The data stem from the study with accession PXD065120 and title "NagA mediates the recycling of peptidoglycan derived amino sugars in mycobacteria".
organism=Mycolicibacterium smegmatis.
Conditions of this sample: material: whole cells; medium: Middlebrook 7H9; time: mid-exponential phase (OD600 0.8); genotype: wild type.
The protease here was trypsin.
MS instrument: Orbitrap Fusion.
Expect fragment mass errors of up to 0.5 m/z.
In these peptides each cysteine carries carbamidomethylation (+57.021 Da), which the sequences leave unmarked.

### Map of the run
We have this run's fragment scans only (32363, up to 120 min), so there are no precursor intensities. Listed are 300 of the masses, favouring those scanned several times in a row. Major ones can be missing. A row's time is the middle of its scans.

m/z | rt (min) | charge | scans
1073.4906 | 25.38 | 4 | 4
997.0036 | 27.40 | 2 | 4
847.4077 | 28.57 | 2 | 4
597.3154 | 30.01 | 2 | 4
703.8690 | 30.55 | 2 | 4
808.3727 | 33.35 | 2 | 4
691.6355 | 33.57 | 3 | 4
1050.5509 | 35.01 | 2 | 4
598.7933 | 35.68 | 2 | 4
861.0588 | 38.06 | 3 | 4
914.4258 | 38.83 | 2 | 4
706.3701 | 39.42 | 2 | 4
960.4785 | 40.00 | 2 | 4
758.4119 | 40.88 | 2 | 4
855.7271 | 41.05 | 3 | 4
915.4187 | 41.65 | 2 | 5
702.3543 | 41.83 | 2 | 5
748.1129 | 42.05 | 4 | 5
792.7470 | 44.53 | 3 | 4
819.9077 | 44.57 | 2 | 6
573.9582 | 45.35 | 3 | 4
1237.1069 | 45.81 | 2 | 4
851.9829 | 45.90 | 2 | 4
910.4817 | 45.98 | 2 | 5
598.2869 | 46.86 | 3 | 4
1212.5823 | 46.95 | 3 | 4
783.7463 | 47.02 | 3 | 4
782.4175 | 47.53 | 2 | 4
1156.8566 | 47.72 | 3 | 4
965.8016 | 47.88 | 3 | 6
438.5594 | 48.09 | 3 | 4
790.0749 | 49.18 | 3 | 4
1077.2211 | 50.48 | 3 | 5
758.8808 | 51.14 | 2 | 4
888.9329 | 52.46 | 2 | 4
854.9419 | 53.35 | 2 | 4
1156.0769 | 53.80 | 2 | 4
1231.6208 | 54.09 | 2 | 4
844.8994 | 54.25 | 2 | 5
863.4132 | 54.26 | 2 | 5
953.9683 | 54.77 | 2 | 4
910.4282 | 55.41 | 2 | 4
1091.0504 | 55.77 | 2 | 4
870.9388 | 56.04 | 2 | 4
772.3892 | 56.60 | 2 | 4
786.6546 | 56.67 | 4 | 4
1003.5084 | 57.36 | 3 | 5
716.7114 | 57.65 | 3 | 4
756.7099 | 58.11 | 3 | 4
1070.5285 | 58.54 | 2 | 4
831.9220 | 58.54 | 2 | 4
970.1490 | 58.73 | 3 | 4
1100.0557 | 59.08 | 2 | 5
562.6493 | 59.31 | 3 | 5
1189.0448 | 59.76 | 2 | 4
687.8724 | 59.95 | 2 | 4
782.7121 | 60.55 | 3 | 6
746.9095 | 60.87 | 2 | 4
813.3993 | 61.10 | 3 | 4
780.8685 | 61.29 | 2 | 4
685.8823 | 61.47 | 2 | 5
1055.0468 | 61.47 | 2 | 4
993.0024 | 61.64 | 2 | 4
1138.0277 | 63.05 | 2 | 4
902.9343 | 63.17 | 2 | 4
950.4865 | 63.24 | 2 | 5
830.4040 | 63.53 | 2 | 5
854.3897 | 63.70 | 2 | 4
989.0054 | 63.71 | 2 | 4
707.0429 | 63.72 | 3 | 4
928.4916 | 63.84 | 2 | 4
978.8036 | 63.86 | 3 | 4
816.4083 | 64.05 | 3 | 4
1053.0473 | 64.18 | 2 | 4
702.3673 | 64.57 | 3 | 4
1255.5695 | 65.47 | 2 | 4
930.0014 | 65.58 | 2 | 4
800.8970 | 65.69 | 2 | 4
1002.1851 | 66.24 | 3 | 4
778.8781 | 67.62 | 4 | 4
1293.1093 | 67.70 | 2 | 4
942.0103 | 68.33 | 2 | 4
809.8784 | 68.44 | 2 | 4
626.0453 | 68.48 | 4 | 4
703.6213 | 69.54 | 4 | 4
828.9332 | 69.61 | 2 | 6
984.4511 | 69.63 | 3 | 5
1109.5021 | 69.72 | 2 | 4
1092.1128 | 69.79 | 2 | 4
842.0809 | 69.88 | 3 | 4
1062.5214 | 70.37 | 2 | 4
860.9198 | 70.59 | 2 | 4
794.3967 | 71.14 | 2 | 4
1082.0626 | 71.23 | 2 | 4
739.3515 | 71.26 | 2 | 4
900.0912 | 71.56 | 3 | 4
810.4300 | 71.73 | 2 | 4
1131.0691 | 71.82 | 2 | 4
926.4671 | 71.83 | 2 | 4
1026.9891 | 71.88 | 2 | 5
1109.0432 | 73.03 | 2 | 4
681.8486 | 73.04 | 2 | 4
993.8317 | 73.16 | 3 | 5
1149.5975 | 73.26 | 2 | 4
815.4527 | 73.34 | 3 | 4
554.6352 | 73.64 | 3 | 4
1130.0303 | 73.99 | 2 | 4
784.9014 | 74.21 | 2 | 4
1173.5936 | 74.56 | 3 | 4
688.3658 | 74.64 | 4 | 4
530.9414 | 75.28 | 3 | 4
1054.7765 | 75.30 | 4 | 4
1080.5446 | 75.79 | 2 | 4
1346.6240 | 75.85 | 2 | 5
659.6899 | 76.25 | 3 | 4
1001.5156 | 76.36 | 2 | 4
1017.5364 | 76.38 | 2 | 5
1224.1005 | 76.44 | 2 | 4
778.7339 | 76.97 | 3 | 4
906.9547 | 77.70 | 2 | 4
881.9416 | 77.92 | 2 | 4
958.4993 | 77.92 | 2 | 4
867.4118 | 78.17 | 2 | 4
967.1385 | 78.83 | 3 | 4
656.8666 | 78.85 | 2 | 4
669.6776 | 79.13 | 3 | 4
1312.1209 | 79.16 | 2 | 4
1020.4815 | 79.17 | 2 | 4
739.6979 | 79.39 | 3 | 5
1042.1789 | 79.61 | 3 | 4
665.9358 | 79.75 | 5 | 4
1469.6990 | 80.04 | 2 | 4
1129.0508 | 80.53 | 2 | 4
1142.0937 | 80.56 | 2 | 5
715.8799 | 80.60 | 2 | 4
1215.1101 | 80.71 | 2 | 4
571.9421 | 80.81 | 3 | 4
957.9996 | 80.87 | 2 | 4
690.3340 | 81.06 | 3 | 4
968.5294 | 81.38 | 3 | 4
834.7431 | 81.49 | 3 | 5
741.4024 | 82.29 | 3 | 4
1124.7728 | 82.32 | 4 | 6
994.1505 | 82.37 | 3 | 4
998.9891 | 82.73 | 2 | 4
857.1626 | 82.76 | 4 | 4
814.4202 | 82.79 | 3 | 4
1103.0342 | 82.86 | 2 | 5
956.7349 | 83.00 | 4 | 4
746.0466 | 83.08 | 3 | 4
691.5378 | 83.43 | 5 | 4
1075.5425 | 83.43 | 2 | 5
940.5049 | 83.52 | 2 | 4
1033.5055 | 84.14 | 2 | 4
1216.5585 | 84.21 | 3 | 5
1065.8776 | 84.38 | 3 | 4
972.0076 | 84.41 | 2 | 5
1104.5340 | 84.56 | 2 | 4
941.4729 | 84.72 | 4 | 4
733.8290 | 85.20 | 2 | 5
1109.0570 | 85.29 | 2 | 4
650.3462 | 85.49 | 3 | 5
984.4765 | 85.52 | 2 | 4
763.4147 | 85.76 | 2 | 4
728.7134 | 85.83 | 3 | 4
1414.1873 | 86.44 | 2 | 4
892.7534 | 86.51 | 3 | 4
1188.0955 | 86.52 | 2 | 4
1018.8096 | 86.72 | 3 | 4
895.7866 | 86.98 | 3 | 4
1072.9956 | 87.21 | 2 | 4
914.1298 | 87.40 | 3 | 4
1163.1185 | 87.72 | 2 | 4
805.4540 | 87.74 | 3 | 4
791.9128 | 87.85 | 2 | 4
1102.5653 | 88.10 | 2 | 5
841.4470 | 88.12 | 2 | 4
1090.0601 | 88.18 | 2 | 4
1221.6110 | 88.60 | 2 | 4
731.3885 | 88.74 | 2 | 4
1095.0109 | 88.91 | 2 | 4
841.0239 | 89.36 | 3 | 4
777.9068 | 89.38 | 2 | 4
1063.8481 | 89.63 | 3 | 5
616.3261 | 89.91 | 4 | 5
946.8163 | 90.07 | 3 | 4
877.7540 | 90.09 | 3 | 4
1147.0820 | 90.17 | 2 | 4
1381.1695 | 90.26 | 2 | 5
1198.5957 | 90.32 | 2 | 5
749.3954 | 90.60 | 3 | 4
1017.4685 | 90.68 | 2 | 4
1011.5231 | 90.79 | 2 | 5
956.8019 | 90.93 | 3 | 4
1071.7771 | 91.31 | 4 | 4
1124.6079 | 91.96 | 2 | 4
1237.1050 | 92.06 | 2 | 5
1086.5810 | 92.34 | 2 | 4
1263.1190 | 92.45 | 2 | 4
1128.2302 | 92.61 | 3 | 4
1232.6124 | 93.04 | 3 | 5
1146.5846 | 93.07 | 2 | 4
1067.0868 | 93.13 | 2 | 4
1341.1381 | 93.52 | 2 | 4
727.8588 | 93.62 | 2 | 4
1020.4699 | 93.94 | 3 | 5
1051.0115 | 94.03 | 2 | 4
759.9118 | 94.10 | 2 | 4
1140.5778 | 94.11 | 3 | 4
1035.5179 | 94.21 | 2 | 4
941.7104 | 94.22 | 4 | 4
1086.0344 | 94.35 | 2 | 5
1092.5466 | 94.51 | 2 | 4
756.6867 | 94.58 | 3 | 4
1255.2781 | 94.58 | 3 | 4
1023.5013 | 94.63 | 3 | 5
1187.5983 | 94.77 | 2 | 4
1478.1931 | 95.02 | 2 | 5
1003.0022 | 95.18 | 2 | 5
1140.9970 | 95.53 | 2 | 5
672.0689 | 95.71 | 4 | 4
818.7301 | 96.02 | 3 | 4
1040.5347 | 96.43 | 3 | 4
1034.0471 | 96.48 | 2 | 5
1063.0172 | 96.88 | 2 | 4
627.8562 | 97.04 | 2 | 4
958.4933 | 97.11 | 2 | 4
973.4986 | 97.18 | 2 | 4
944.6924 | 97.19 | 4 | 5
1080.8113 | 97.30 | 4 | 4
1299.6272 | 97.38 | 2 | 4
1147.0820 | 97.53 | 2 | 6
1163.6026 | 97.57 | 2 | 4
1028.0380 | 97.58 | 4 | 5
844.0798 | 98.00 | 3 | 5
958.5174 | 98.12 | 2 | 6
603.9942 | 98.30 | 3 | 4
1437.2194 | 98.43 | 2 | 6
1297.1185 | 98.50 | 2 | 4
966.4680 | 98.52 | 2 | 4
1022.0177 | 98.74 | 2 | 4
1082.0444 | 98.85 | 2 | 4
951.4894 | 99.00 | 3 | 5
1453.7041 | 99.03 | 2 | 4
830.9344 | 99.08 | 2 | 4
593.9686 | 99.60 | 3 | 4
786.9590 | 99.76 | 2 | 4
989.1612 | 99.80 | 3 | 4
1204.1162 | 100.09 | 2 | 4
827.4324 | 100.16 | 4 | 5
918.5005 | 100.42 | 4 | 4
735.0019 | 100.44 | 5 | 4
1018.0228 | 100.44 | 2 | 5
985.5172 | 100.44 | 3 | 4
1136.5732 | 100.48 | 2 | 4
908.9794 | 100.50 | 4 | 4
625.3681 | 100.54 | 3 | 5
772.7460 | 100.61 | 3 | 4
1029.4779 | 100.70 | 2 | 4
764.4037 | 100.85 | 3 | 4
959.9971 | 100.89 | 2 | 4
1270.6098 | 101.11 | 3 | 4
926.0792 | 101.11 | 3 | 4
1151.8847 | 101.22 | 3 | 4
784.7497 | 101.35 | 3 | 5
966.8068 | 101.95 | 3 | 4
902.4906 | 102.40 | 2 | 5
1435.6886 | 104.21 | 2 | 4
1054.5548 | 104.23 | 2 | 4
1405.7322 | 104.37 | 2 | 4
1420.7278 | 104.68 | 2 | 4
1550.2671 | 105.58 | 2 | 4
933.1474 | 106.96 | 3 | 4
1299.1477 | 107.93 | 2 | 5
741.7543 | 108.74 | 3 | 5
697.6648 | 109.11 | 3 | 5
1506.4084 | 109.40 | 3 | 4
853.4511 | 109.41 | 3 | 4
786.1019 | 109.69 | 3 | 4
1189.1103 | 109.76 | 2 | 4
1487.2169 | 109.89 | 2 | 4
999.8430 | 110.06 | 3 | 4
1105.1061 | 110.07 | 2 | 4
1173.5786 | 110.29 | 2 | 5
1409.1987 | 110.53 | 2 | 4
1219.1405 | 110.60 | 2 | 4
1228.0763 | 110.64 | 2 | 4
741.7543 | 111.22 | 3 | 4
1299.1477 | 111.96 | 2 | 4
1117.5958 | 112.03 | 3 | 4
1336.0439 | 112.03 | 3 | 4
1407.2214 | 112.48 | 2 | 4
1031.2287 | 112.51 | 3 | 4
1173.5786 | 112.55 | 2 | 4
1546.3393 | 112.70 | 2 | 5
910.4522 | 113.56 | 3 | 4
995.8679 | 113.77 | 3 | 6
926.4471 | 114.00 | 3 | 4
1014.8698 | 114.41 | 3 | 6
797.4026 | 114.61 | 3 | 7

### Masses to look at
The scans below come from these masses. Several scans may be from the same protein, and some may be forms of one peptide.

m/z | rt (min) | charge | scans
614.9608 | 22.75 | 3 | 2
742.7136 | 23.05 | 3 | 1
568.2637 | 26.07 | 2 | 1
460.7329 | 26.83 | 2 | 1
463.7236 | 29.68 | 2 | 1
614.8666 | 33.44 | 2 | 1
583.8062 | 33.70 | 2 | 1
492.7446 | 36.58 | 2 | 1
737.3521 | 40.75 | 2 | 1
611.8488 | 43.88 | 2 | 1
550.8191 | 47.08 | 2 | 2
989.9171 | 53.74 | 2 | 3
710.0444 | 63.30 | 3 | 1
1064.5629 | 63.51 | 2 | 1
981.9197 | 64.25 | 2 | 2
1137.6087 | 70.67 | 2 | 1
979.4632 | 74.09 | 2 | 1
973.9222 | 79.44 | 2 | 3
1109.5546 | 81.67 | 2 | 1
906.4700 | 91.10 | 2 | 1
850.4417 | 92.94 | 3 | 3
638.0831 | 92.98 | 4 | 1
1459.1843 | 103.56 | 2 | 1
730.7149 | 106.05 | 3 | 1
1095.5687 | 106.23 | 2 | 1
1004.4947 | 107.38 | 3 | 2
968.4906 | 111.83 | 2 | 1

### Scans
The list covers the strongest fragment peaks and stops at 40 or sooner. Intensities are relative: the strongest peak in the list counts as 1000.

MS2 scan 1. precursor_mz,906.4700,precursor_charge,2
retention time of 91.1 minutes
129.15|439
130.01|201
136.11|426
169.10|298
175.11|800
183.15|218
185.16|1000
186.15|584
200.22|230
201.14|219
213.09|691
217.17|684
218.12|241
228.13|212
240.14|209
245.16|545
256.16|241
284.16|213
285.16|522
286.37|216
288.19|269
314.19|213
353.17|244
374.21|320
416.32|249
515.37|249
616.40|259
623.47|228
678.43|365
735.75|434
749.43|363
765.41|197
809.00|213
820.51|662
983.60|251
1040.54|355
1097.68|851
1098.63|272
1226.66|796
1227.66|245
Interpreted peaks: {"175.11": "y1", "416.32": "y3", "515.37": "y4", "678.43": "y5", "749.43": "y6", "820.51": "y7", "983.60": "y8", "1040.54": "y9", "1097.68": "y10", "1226.66": "y11", "735.75": "y13 2+", "213.09": "b2", "285.16": "y2-H2O", "185.16": "a2", "314.19": "a3", "136.11": "immonium Y", "1098.63": "y10 iso1", "1227.66": "y11 iso1"}
Peptide call: IVEPFEGGYAAYVLQR
Confidence: high
From: Macrolide-transport ATP-binding protein abc transporter (MSMEG_3768, A0QYS4)

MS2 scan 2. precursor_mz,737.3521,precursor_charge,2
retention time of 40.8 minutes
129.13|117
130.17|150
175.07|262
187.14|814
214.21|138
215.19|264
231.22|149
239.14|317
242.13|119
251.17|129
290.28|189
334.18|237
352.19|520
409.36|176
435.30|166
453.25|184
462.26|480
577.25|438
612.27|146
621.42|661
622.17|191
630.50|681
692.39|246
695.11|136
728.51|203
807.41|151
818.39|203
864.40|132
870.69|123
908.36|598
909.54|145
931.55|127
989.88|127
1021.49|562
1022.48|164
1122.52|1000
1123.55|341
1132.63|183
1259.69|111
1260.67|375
Interpreted peaks: {"175.07": "y1", "462.26": "y3", "577.25": "y4", "692.39": "y5", "807.41": "y6", "908.36": "y7", "1021.49": "y8", "1122.52": "y9", "1259.69": "y10", "630.50": "y10 2+", "215.19": "b2", "352.19": "b3", "453.25": "b4", "621.42": "y10-H2O 2+", "334.18": "b3-H2O", "435.30": "b4-H2O", "187.14": "a2", "728.51": "prec-H2O 2+", "909.54": "y7 iso1", "1022.48": "y8 iso1", "1123.55": "y9 iso1"}
Peptide call: TLHTITDDDWTR
Confidence: high
From: Enhanced intracellular survival protein (MSMEG_3513, A0QY29)

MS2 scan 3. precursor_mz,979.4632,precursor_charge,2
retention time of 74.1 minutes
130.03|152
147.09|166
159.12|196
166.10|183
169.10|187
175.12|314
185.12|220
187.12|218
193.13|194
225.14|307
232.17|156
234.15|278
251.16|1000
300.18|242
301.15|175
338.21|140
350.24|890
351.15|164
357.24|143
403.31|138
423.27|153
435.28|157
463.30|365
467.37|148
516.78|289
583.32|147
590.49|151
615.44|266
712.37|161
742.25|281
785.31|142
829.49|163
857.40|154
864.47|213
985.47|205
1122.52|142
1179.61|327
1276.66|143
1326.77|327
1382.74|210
Interpreted peaks: {"175.12": "y1", "338.21": "y2", "857.40": "y7", "985.47": "y8", "1122.52": "y9", "1179.61": "y10", "590.49": "y10 2+", "1326.77": "y11", "829.49": "y14 2+", "301.15": "b4"}
Peptide call: GGGELFAFGHQDGYALYR
Confidence: high
From: Enhanced intracellular survival protein (MSMEG_3513, A0QY29)

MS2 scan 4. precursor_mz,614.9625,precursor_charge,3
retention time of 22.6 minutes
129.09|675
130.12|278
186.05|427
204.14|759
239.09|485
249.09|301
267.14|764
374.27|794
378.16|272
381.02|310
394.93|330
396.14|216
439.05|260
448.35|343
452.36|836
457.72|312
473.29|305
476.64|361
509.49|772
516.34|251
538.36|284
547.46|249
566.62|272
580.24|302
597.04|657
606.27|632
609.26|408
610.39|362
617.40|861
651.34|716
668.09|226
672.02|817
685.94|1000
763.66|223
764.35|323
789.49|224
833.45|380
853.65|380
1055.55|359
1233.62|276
Interpreted peaks: {"204.14": "y2", "374.27": "y4", "473.29": "y5", "610.39": "y6", "1055.55": "y10", "597.04": "y11 2+", "668.09": "y13 2+", "853.65": "y16 2+", "267.14": "b2", "580.24": "b5", "651.34": "b6", "394.93": "b7 2+", "452.36": "b8 2+", "516.34": "b9 2+", "1233.62": "b11", "617.40": "b11 2+", "685.94": "b12 2+", "457.72": "b12 3+", "763.66": "b14 2+", "547.46": "b15 3+", "566.62": "b16 3+", "129.09": "y1-H2O", "249.09": "b2-H2O", "378.16": "b3-H2O", "239.09": "a2", "609.26": "prec-H2O 3+"}
Peptide call: HEELAAHDQSDHVGLGK
Confidence: high
From: Macrolide-transport ATP-binding protein abc transporter (MSMEG_3768, A0QYS4)

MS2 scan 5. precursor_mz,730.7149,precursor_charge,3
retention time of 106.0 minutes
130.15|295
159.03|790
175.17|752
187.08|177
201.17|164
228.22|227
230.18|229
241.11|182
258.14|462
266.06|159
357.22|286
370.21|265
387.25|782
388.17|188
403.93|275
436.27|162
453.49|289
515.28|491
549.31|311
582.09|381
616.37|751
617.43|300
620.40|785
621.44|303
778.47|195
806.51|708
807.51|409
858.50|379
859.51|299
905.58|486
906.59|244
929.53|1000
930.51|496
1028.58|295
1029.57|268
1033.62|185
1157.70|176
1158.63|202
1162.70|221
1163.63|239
Interpreted peaks: {"175.17": "y1", "387.25": "y3", "515.28": "y4", "258.14": "y4 2+", "616.37": "y5", "858.50": "y7", "929.53": "y8", "1028.58": "y9", "1157.70": "y10", "266.06": "b2", "436.27": "b4", "549.31": "b5", "620.40": "b6", "806.51": "b7", "403.93": "b7 2+", "905.58": "b8", "453.49": "b8 2+", "1033.62": "b9", "1162.70": "b10", "582.09": "b10 2+", "370.21": "y3-NH3", "778.47": "a7", "159.03": "immonium W", "388.17": "y3 iso1", "617.43": "y5 iso1", "621.44": "b6 iso1", "807.51": "b7 iso1", "906.59": "b8 iso1", "930.51": "y8 iso1"}
Peptide call: HQGLLAWVQEVAELTQPDR
Confidence: high
From: Phosphoenolpyruvate carboxykinase [GTP] (pckG, A0QP32)

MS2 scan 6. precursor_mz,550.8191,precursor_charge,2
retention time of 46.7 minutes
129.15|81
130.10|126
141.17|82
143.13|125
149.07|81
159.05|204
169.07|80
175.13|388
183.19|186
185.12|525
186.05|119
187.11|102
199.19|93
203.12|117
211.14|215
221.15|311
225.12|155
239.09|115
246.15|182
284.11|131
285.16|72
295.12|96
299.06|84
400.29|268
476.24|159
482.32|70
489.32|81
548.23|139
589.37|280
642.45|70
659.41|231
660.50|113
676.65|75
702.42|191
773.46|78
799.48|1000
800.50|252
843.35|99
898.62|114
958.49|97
Interpreted peaks: {"246.15": "y2", "476.24": "y4", "589.37": "y5", "295.12": "y5 2+", "702.42": "y6", "799.48": "y7", "400.29": "y7 2+", "898.62": "y8", "203.12": "b2", "185.12": "b2-H2O", "284.11": "b3-H2O", "175.13": "y1 or a2", "800.50": "y7 iso1"}
Peptide call: TTVPLITEAR
Confidence: high
From: Phosphoenolpyruvate carboxykinase [GTP] (pckG, A0QP32)

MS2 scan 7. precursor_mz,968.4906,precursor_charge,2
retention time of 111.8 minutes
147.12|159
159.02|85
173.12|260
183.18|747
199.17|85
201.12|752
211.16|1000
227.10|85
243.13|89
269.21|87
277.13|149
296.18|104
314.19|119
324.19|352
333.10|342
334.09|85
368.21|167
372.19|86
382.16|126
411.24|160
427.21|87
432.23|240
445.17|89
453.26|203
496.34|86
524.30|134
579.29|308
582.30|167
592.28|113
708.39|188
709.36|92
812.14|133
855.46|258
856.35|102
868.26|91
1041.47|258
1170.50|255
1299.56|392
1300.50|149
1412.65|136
Interpreted peaks: {"147.12": "y1", "333.10": "y3", "432.23": "y4", "579.29": "y5", "708.39": "y6", "855.46": "y7", "1041.47": "y8", "1170.50": "y9", "1299.56": "y10", "1412.65": "y11", "812.14": "y13 2+", "201.12": "b2", "314.19": "b3", "411.24": "b4", "524.30": "b5", "183.18": "b2-H2O", "296.18": "b3-H2O", "173.12": "a2", "496.34": "a5", "159.02": "immonium W", "709.36": "y6 iso1", "856.35": "y7 iso1", "1300.50": "y10 iso1"}
Peptide call: AELPLIEEWFEFVGEK
Confidence: high
From: Phosphoenolpyruvate carboxykinase [GTP] (pckG, A0QP32)

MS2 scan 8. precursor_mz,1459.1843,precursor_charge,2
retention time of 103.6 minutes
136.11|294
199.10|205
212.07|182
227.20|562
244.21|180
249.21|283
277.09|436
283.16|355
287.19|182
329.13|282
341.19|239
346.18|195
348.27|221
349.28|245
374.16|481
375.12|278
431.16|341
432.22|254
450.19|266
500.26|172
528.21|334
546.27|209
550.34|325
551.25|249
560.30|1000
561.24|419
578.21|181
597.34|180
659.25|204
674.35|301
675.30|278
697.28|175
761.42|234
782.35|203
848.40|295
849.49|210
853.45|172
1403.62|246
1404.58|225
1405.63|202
Interpreted peaks: {"349.28": "y3", "560.30": "y5", "674.35": "y6", "761.42": "y7", "848.40": "y8", "1403.62": "y13", "277.09": "b2", "348.27": "b3", "431.16": "b4-H2O", "546.27": "b5-NH3", "249.21": "a2", "136.11": "immonium Y", "561.24": "y5 iso1", "1404.58": "y13 iso1"}
Peptide call: LYATNPEFGFFGVAPGTNWSSNPNAMK
Confidence: fairly high
From: Phosphoenolpyruvate carboxykinase [GTP] (pckG, A0QP32)

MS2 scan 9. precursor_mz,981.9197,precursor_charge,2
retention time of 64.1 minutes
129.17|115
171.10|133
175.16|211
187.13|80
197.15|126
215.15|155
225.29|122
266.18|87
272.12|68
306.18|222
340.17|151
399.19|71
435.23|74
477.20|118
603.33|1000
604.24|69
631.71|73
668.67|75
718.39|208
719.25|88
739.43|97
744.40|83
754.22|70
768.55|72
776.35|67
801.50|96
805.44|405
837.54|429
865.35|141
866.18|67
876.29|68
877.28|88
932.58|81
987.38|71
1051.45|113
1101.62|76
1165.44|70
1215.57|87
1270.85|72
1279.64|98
Interpreted peaks: {"175.16": "y1", "306.18": "y2", "435.23": "y3", "603.33": "y5", "718.39": "y6", "865.35": "y7", "1051.45": "y8", "1165.44": "y9", "1279.64": "y10", "739.43": "y12 2+", "225.29": "b2-H2O", "340.17": "b3-H2O", "215.15": "a2", "604.24": "y5 iso1", "719.25": "y6 iso1", "866.18": "y7 iso1"}
Peptide call: EIDAGPTNNWM[Oxidation]DPAEMR
Confidence: high
From: Phosphoenolpyruvate carboxykinase [GTP] (pckG, A0QP32)

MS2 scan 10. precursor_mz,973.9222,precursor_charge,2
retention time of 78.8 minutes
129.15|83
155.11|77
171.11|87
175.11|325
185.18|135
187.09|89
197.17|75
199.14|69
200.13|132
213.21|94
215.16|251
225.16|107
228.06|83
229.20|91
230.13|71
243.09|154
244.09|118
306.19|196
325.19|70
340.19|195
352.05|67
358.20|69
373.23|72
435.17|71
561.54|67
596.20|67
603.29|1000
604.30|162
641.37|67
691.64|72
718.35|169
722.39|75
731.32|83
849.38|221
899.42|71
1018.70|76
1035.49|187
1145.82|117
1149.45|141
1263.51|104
Relative to scan 9, this peptide measures about 16.00 Da lighter. Recurring here: that scan's y1, y2, y3, y5 and y6. Shifted by that mass, divided by the ion's charge: that scan's y7 to 849.38, y8 to 1035.49, y9 to 1149.45, y10 to 1263.51, y12 2+ to 731.32.
Interpreted peaks: {"175.11": "y1", "306.19": "y2", "435.17": "y3", "603.29": "y5", "718.35": "y6", "849.38": "y7", "1035.49": "y8", "1149.45": "y9", "1263.51": "y10", "731.32": "y12 2+", "243.09": "b2", "358.20": "b3", "722.39": "y12-H2O 2+", "225.16": "b2-H2O", "340.19": "b3-H2O", "215.16": "a2", "604.30": "y5 iso1"}
Peptide call: EIDAGPTNNWMDPAEMR
Confidence: high
From: Phosphoenolpyruvate carboxykinase [GTP] (pckG, A0QP32)

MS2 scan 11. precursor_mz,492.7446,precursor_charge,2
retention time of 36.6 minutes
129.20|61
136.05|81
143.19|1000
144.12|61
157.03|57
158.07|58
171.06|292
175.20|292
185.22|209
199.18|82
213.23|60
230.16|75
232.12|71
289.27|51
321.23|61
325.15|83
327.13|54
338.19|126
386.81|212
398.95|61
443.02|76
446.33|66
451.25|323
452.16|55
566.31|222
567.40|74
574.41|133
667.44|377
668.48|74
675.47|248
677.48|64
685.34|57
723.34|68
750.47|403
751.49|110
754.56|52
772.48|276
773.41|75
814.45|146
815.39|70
Interpreted peaks: {"175.20": "y1", "338.19": "y2", "451.25": "y3", "566.31": "y4", "667.44": "y5", "814.45": "y6", "171.06": "b2", "157.03": "y1-H2O", "158.07": "y1-NH3", "321.23": "y2-NH3", "325.15": "y5-H2O 2+", "143.19": "a2", "136.05": "immonium Y", "452.16": "y3 iso1", "567.40": "y4 iso1", "668.48": "y5 iso1", "815.39": "y6 iso1"}
Peptide call: GIM[Oxidation]TDLYR
Confidence: high
From: Phosphoenolpyruvate carboxykinase [GTP] (pckG, A0QP32)

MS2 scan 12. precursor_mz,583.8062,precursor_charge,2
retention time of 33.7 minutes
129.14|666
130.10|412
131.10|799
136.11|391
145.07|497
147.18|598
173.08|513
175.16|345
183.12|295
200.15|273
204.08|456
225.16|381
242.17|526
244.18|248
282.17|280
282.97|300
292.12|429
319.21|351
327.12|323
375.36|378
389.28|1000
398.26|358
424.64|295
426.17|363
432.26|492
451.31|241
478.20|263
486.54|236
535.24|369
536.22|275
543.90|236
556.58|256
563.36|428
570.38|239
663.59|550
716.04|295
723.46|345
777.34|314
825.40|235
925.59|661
Interpreted peaks: {"147.18": "y1", "204.08": "y2", "319.21": "y3", "432.26": "y4", "723.46": "y6", "925.59": "y8", "242.17": "b2", "129.14": "y1-H2O", "225.16": "b2-NH3", "136.11": "immonium Y"}
Peptide call: LQTTYQIDGK
Confidence: high
From: Macrolide-transport ATP-binding protein abc transporter (MSMEG_3768, A0QYS4)

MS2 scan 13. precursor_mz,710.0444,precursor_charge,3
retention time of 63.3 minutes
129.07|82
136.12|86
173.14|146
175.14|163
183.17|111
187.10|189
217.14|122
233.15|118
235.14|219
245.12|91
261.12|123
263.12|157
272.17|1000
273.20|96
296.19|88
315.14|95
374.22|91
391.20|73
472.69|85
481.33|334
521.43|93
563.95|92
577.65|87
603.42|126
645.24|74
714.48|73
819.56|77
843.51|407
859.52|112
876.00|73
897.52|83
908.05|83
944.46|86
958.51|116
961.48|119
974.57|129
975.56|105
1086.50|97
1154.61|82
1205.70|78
Interpreted peaks: {"175.14": "y1", "272.17": "y2", "714.48": "y6", "974.57": "y8", "187.10": "b2", "944.46": "b9", "521.43": "b10 2+", "1154.61": "b11", "577.65": "b11 2+", "859.52": "y7-H2O", "472.69": "b9 2+ or b13 3+", "136.12": "immonium Y"}
Peptide call: VSIGTHPHDPLPYLLTDPR
Confidence: fairly high
From: Enhanced intracellular survival protein (MSMEG_3513, A0QY29)

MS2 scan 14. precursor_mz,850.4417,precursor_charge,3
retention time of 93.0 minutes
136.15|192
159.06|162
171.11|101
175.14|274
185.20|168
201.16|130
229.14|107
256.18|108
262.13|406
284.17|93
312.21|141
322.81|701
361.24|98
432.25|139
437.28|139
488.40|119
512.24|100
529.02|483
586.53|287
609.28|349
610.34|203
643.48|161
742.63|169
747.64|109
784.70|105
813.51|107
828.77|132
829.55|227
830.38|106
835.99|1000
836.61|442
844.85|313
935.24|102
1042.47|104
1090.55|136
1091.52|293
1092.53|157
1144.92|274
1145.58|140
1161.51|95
Interpreted peaks: {"175.14": "y1", "262.13": "y2", "488.40": "y4", "322.81": "y5 2+", "529.02": "y9 2+", "586.53": "y10 2+", "828.77": "y14 2+", "935.24": "y16 2+", "256.18": "b3", "747.64": "b14 2+", "1144.92": "b21 2+", "171.11": "a2", "784.70": "y21 3+ or y13-H2O 2+", "844.85": "prec-H2O 3+", "159.06": "immonium W"}
Peptide call: TPGGLVRPDALWDDLLADRPESR
Confidence: high
From: Enhanced intracellular survival protein (MSMEG_3513, A0QY29)

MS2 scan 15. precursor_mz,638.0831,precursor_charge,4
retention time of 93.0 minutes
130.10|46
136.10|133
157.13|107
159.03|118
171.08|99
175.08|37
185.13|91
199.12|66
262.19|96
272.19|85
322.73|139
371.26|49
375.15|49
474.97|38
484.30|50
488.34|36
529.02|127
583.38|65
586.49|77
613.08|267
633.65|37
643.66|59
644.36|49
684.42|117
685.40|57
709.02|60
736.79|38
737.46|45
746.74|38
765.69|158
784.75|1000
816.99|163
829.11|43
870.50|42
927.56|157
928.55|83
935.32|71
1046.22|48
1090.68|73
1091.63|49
The same neutral mass as scan 14, in a different charge state and at about the same time. Recurring here: scan 14's y1, y2, y4, y5 2+, y9 2+, y10 2+, y14 2+ and y16 2+.
Interpreted peaks: {"175.08": "y1", "262.19": "y2", "488.34": "y4", "644.36": "y5", "322.73": "y5 2+", "529.02": "y9 2+", "586.49": "y10 2+", "736.79": "y12 2+", "829.11": "y14 2+", "935.32": "y16 2+", "709.02": "y18 3+", "765.69": "y20 3+", "784.75": "y21 3+", "816.99": "y22 3+", "199.12": "b2", "171.08": "a2", "157.13": "y1-H2O or b4 2+", "633.65": "prec-H2O 4+", "159.03": "immonium W"}
Peptide call: TPGGLVRPDALWDDLLADRPESR
Confidence: high
From: Enhanced intracellular survival protein (MSMEG_3513, A0QY29)

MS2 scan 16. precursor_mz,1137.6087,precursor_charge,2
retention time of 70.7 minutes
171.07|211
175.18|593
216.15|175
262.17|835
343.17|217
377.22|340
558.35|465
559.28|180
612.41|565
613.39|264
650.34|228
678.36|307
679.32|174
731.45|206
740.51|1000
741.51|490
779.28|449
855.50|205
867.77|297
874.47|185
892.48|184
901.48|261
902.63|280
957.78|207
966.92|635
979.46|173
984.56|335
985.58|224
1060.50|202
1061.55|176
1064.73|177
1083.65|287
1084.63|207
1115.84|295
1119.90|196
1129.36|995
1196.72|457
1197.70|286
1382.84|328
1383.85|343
Interpreted peaks: {"175.18": "y1", "1382.84": "y13", "650.34": "b6", "779.28": "b7", "892.48": "b8", "1064.73": "b10", "957.78": "b19 2+", "343.17": "y2-H2O", "874.47": "b8-H2O", "216.15": "a2", "1383.85": "y13 iso1"}
Peptide call: RSAHVVELTAVTADAHAALWR
Confidence: fairly high
From: Enhanced intracellular survival protein (MSMEG_3513, A0QY29)

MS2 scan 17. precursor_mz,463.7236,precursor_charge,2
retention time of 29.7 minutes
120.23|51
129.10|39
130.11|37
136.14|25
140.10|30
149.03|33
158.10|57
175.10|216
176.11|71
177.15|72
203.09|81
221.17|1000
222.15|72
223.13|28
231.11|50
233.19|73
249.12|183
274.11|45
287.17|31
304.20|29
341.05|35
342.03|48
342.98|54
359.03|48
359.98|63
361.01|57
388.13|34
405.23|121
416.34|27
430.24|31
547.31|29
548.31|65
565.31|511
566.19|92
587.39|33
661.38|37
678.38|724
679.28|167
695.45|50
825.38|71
Interpreted peaks: {"175.10": "y1", "304.20": "y2", "405.23": "y3", "565.31": "y4", "678.38": "y5", "825.38": "y6", "249.12": "b2", "158.10": "y1-NH3", "287.17": "y2-NH3", "388.13": "y3-NH3", "547.31": "y4-H2O", "548.31": "y4-NH3", "661.38": "y5-NH3", "231.11": "b2-H2O", "221.17": "a2", "120.23": "immonium F", "566.19": "y4 iso1", "679.28": "y5 iso1"}
Peptide call: TFICTER
Confidence: high
From: Phosphoenolpyruvate carboxykinase [GTP] (pckG, A0QP32)

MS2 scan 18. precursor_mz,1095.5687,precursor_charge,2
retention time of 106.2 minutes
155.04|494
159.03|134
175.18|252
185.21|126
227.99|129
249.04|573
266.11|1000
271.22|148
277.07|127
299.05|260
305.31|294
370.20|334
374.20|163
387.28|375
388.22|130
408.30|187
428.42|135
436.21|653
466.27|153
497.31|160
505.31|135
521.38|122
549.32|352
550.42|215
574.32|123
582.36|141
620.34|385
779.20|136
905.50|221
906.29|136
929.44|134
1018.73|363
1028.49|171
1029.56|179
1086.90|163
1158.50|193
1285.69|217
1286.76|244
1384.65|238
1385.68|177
The same neutral mass as scan 5, in a different charge state and at about the same time. Recurring here: that scan's b4, b5, b6, b8, y1, y3, y8 and y9.
Interpreted peaks: {"175.18": "y1", "387.28": "y3", "929.44": "y8", "1028.49": "y9", "1285.69": "y11", "1384.65": "y12", "266.11": "b2", "436.21": "b4", "549.32": "b5", "620.34": "b6", "905.50": "b8", "370.20": "y3-NH3", "497.31": "y4-H2O", "249.04": "b2-NH3", "408.30": "a4", "521.38": "a5", "1086.90": "prec-H2O 2+", "159.03": "immonium W", "388.22": "y3 iso1", "1385.68": "y12 iso1"}
Peptide call: HQGLLAWVQEVAELTQPDR
Confidence: high
From: Phosphoenolpyruvate carboxykinase [GTP] (pckG, A0QP32)

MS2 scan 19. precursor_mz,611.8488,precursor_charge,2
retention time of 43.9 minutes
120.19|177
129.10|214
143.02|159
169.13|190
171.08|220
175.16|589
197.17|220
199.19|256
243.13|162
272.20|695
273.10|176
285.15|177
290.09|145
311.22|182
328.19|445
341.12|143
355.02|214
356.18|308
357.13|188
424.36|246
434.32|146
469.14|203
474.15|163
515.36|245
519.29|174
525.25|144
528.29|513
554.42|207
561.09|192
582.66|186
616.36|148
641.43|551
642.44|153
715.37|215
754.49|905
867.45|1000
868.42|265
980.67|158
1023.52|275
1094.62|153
Interpreted peaks: {"175.16": "y1", "290.09": "y2", "528.29": "y4", "641.43": "y5", "754.49": "y6", "867.45": "y7", "434.32": "y7 2+", "980.67": "y8", "519.29": "y9 2+", "1094.62": "y10", "129.10": "b2", "243.13": "b4", "356.18": "b5", "469.14": "b6", "272.20": "y2-H2O", "328.19": "a5", "554.42": "a7", "642.44": "y5 iso1", "868.42": "y7 iso1"}
Peptide call: GAGGLLLITHDR
Confidence: high
From: Macrolide-transport ATP-binding protein abc transporter (MSMEG_3768, A0QYS4)

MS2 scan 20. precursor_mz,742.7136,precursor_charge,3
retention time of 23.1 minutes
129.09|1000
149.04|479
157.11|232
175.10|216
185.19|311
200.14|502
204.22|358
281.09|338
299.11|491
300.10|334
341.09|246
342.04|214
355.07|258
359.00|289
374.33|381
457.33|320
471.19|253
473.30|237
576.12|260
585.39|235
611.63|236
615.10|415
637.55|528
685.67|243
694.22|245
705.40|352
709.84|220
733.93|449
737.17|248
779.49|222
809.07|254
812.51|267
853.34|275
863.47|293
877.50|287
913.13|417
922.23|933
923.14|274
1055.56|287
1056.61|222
Against scan 4, this peptide measures about 383.25 Da heavier. The peaks in common include scan 4's y2, y4, y5, y10 and y16 2+. Shifted by that mass, divided by the ion's charge: scan 4's b11 2+ to 809.07 (b15 2+ here), b12 2+ to 877.50 (b16 2+ here), b12 3+ to 585.39 (b16 3+ here), b16 3+ to 694.22 (b20 3+ here).
Interpreted peaks: {"204.22": "y2", "374.33": "y4", "473.30": "y5", "812.51": "y8", "1055.56": "y10", "853.34": "y16 2+", "922.23": "y17 2+", "615.10": "y17 3+", "705.40": "y20 3+", "185.19": "b2", "779.49": "b7", "809.07": "b15 2+", "877.50": "b16 2+", "585.39": "b16 3+", "637.55": "b18 3+", "694.22": "b20 3+", "157.11": "a2", "737.17": "prec-H2O 3+", "1056.61": "y10 iso1"}
Peptide call: IAAKHEELAAHDQSDHVGLGK
Confidence: high
From: Macrolide-transport ATP-binding protein abc transporter (MSMEG_3768, A0QYS4)

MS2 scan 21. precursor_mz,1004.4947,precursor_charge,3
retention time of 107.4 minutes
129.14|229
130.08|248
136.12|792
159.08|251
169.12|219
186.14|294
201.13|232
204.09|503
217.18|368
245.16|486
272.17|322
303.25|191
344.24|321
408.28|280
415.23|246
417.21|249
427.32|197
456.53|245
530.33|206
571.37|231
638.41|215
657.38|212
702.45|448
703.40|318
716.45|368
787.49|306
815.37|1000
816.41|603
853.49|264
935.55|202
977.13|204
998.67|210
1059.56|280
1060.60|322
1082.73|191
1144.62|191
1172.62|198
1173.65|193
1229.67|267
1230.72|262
Interpreted peaks: {"204.09": "y2", "303.25": "y3", "417.21": "y4", "530.33": "y5", "716.45": "y6", "853.49": "y7", "427.32": "y7 2+", "977.13": "y17 2+", "272.17": "b2", "571.37": "b5", "702.45": "b6", "815.37": "b7", "408.28": "b7 2+", "1059.56": "b9", "1172.62": "b10", "1229.67": "b11", "130.08": "y1-NH3", "186.14": "y2-H2O", "1144.62": "a10", "129.14": "a1 or y1-H2O", "998.67": "prec-H2O 3+", "136.12": "immonium Y", "159.08": "immonium W", "816.41": "b7 iso1"}
Peptide call: RDPMAMLPFLGYNVGDYFAHWINVGK
Confidence: high
From: Phosphoenolpyruvate carboxykinase [GTP] (pckG, A0QP32)

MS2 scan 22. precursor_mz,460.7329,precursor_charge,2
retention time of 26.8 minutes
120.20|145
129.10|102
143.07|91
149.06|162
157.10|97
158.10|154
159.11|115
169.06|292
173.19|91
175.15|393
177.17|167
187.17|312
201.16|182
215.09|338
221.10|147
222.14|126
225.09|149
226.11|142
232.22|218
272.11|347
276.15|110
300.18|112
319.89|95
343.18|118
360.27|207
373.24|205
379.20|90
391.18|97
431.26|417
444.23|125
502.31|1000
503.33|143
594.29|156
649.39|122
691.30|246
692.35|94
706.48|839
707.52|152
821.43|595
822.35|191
Interpreted peaks: {"175.15": "y1", "360.27": "y3", "431.26": "y4", "502.31": "y5", "649.39": "y6", "706.48": "y7", "821.43": "y8", "215.09": "b2", "272.11": "b3", "157.10": "y1-H2O", "158.10": "y1-NH3", "343.18": "y3-NH3", "187.17": "a2", "391.18": "a4", "120.20": "immonium F", "503.33": "y5 iso1", "707.52": "y7 iso1", "822.35": "y8 iso1"}
Peptide call: VDGFAAANR
Confidence: high
From: Enhanced intracellular survival protein (MSMEG_3513, A0QY29)

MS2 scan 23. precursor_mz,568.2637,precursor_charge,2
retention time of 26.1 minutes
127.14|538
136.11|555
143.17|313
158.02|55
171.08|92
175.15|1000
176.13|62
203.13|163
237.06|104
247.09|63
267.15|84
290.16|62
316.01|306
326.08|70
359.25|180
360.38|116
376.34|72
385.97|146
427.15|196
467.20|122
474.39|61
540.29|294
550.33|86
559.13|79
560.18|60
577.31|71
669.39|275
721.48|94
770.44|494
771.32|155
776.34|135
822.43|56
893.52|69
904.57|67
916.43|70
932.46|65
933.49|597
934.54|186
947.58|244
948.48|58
Interpreted peaks: {"290.16": "y2", "427.15": "y3", "540.29": "y4", "669.39": "y5", "770.44": "y6", "385.97": "y6 2+", "933.49": "y7", "203.13": "b2", "467.20": "b4", "916.43": "y7-NH3", "175.15": "y1 or a2", "136.11": "immonium Y", "771.32": "y6 iso1", "934.54": "y7 iso1"}
Peptide call: AMYTELHDR
Confidence: high
From: Enhanced intracellular survival protein (MSMEG_3513, A0QY29)

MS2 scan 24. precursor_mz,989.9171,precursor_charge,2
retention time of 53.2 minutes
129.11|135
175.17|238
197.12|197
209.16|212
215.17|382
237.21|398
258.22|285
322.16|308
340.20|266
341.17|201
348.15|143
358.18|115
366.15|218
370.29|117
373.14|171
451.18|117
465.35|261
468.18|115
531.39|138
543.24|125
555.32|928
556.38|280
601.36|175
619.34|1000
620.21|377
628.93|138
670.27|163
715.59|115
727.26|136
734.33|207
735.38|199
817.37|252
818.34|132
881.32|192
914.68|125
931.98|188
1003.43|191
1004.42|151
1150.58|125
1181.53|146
Compared with scan 9, this peptide measures about 15.99 Da heavier. Recurring here: that scan's y1. Shifted by that mass: scan 9's y2 to 322.16, y3 to 451.18, y5 to 619.34, y6 to 734.33, y7 to 881.32.
Interpreted peaks: {"175.17": "y1", "322.16": "y2", "451.18": "y3", "619.34": "y5", "734.33": "y6", "881.32": "y7", "1181.53": "y9", "358.18": "b3", "601.36": "y5-H2O", "340.20": "b3-H2O", "468.18": "b5-H2O", "215.17": "a2", "555.32": "a6", "620.21": "y5 iso1"}
Peptide call: EIDAGPTNNWM[Oxidation]DPAEM[Oxidation]R
Confidence: high
From: Phosphoenolpyruvate carboxykinase [GTP] (pckG, A0QP32)

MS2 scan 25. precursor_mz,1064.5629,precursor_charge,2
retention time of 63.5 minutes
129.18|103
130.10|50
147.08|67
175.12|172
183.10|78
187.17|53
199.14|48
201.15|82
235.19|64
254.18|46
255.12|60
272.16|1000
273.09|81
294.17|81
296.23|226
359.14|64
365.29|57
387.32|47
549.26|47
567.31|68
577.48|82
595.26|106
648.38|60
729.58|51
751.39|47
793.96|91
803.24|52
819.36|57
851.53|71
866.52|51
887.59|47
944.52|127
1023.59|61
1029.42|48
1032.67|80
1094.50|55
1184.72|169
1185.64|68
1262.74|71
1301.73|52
Same neutral mass as scan 13, in a different charge state and at about the same time. Shared peaks include that scan's b2, b9 and y1.
Interpreted peaks: {"175.12": "y1", "387.32": "y3", "1184.72": "y10", "187.17": "b2", "595.26": "b6", "944.52": "b9", "254.18": "y2-H2O", "255.12": "y2-NH3", "577.48": "b6-H2O", "1023.59": "b10-H2O", "567.31": "a6", "272.16": "y2 or a3", "1185.64": "y10 iso1"}
Peptide call: VSIGTHPHDPLPYLLTDPR
Confidence: fairly high
From: Enhanced intracellular survival protein (MSMEG_3513, A0QY29)

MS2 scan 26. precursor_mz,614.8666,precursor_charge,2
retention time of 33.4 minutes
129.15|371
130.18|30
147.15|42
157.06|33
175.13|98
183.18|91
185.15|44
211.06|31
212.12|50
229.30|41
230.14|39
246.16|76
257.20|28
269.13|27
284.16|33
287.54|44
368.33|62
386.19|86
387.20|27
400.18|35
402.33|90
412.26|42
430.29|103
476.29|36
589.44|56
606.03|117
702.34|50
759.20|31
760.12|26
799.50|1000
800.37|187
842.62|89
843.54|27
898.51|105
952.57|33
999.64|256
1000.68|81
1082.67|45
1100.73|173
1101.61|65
Compared with scan 6, the neutral mass is about 128.09 Da heavier. Recurring here: that scan's y2, y4, y5, y6, y7, y7 2+ and y8.
Interpreted peaks: {"175.13": "y1", "246.16": "y2", "476.29": "y4", "589.44": "y5", "702.34": "y6", "799.50": "y7", "400.18": "y7 2+", "898.51": "y8", "999.64": "y9", "1100.73": "y10", "230.14": "b2", "430.29": "b4", "157.06": "y1-H2O", "229.30": "y2-NH3", "1082.67": "y10-H2O", "212.12": "b2-H2O", "412.26": "b4-H2O", "402.33": "a4", "606.03": "prec-H2O 2+", "800.37": "y7 iso1", "1000.68": "y9 iso1", "1101.61": "y10 iso1"}
Peptide call: KTTVPLITEAR
Confidence: high
From: Phosphoenolpyruvate carboxykinase [GTP] (pckG, A0QP32)

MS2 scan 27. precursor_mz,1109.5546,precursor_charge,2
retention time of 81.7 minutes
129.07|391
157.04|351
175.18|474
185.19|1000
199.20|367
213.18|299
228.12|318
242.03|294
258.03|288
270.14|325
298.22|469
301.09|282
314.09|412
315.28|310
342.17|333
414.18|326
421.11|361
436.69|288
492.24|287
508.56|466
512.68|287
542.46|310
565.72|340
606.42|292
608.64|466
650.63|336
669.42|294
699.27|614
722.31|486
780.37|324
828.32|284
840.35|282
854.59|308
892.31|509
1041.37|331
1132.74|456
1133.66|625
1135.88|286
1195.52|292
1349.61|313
Interpreted peaks: {"175.18": "y1", "421.11": "y3", "722.31": "y6", "892.31": "y8", "1133.66": "y10", "1349.61": "y12", "185.19": "b2", "298.22": "b3", "270.14": "a3", "157.04": "a2 or y1-H2O"}
Peptide call: LAILDQQSSELQAVEGDM[Oxidation]VR
Confidence: fairly high
From: Macrolide-transport ATP-binding protein abc transporter (MSMEG_3768, A0QYS4)

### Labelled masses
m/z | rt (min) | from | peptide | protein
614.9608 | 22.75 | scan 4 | HEELAAHDQSDHVGLGK | Macrolide-transport ATP-binding protein abc transporter (A0QYS4)
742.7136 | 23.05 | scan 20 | IAAKHEELAAHDQSDHVGLGK | Macrolide-transport ATP-binding protein abc transporter (A0QYS4)
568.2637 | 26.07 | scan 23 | AMYTELHDR | Enhanced intracellular survival protein (A0QY29)
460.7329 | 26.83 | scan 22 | VDGFAAANR | Enhanced intracellular survival protein (A0QY29)
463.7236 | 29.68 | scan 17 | TFICTER | pckG
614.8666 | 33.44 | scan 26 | KTTVPLITEAR | pckG
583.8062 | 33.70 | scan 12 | LQTTYQIDGK | Macrolide-transport ATP-binding protein abc transporter (A0QYS4)
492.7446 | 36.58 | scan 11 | GIM[Oxidation]TDLYR | pckG
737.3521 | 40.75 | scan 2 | TLHTITDDDWTR | Enhanced intracellular survival protein (A0QY29)
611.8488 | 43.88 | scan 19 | GAGGLLLITHDR | Macrolide-transport ATP-binding protein abc transporter (A0QYS4)
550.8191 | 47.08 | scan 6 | TTVPLITEAR | pckG
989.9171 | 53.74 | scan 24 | EIDAGPTNNWM[Oxidation]DPAEM[Oxidation]R | pckG
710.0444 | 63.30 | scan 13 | VSIGTHPHDPLPYLLTDPR | Enhanced intracellular survival protein (A0QY29)
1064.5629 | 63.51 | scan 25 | VSIGTHPHDPLPYLLTDPR | Enhanced intracellular survival protein (A0QY29)
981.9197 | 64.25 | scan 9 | EIDAGPTNNWM[Oxidation]DPAEMR | pckG
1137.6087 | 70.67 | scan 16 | RSAHVVELTAVTADAHAALWR | Enhanced intracellular survival protein (A0QY29)
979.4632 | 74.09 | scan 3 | GGGELFAFGHQDGYALYR | Enhanced intracellular survival protein (A0QY29)
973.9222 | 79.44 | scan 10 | EIDAGPTNNWMDPAEMR | pckG
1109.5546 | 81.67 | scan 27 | LAILDQQSSELQAVEGDM[Oxidation]VR | Macrolide-transport ATP-binding protein abc transporter (A0QYS4)
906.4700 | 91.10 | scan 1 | IVEPFEGGYAAYVLQR | Macrolide-transport ATP-binding protein abc transporter (A0QYS4)
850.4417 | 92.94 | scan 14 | TPGGLVRPDALWDDLLADRPESR | Enhanced intracellular survival protein (A0QY29)
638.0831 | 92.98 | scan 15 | TPGGLVRPDALWDDLLADRPESR | Enhanced intracellular survival protein (A0QY29)
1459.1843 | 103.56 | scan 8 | LYATNPEFGFFGVAPGTNWSSNPNAMK | pckG
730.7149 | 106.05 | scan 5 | HQGLLAWVQEVAELTQPDR | pckG
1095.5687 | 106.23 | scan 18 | HQGLLAWVQEVAELTQPDR | pckG
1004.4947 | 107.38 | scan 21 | RDPMAMLPFLGYNVGDYFAHWINVGK | pckG
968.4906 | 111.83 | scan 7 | AELPLIEEWFEFVGEK | pckG

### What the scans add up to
- Scans 1, 4, 12, 19, 20 and 27: 6 peptides of Macrolide-transport ATP-binding protein abc transporter (MSMEG_3768, A0QYS4). These scans cover residues 172-183, 200-215, 351-370, 376-385 and 543-563 of its 590 residues.
- Scans 2, 3, 13, 14, 15, 16, 22, 23 and 25: 7 peptides of Enhanced intracellular survival protein (MSMEG_3513, A0QY29). These scans cover residues 6-17, 99-107, 182-204, 206-223, 232-252, 263-281 and 366-374 of its 402 residues.
- Scans 5, 6, 7, 8, 9, 10, 11, 17, 18, 21, 24 and 26: 9 peptides of Phosphoenolpyruvate carboxykinase [GTP] (pckG, A0QP32). These scans cover residues 16-34, 86-117, 308-334, 421-431, 460-485 and 573-588 of its 608 residues.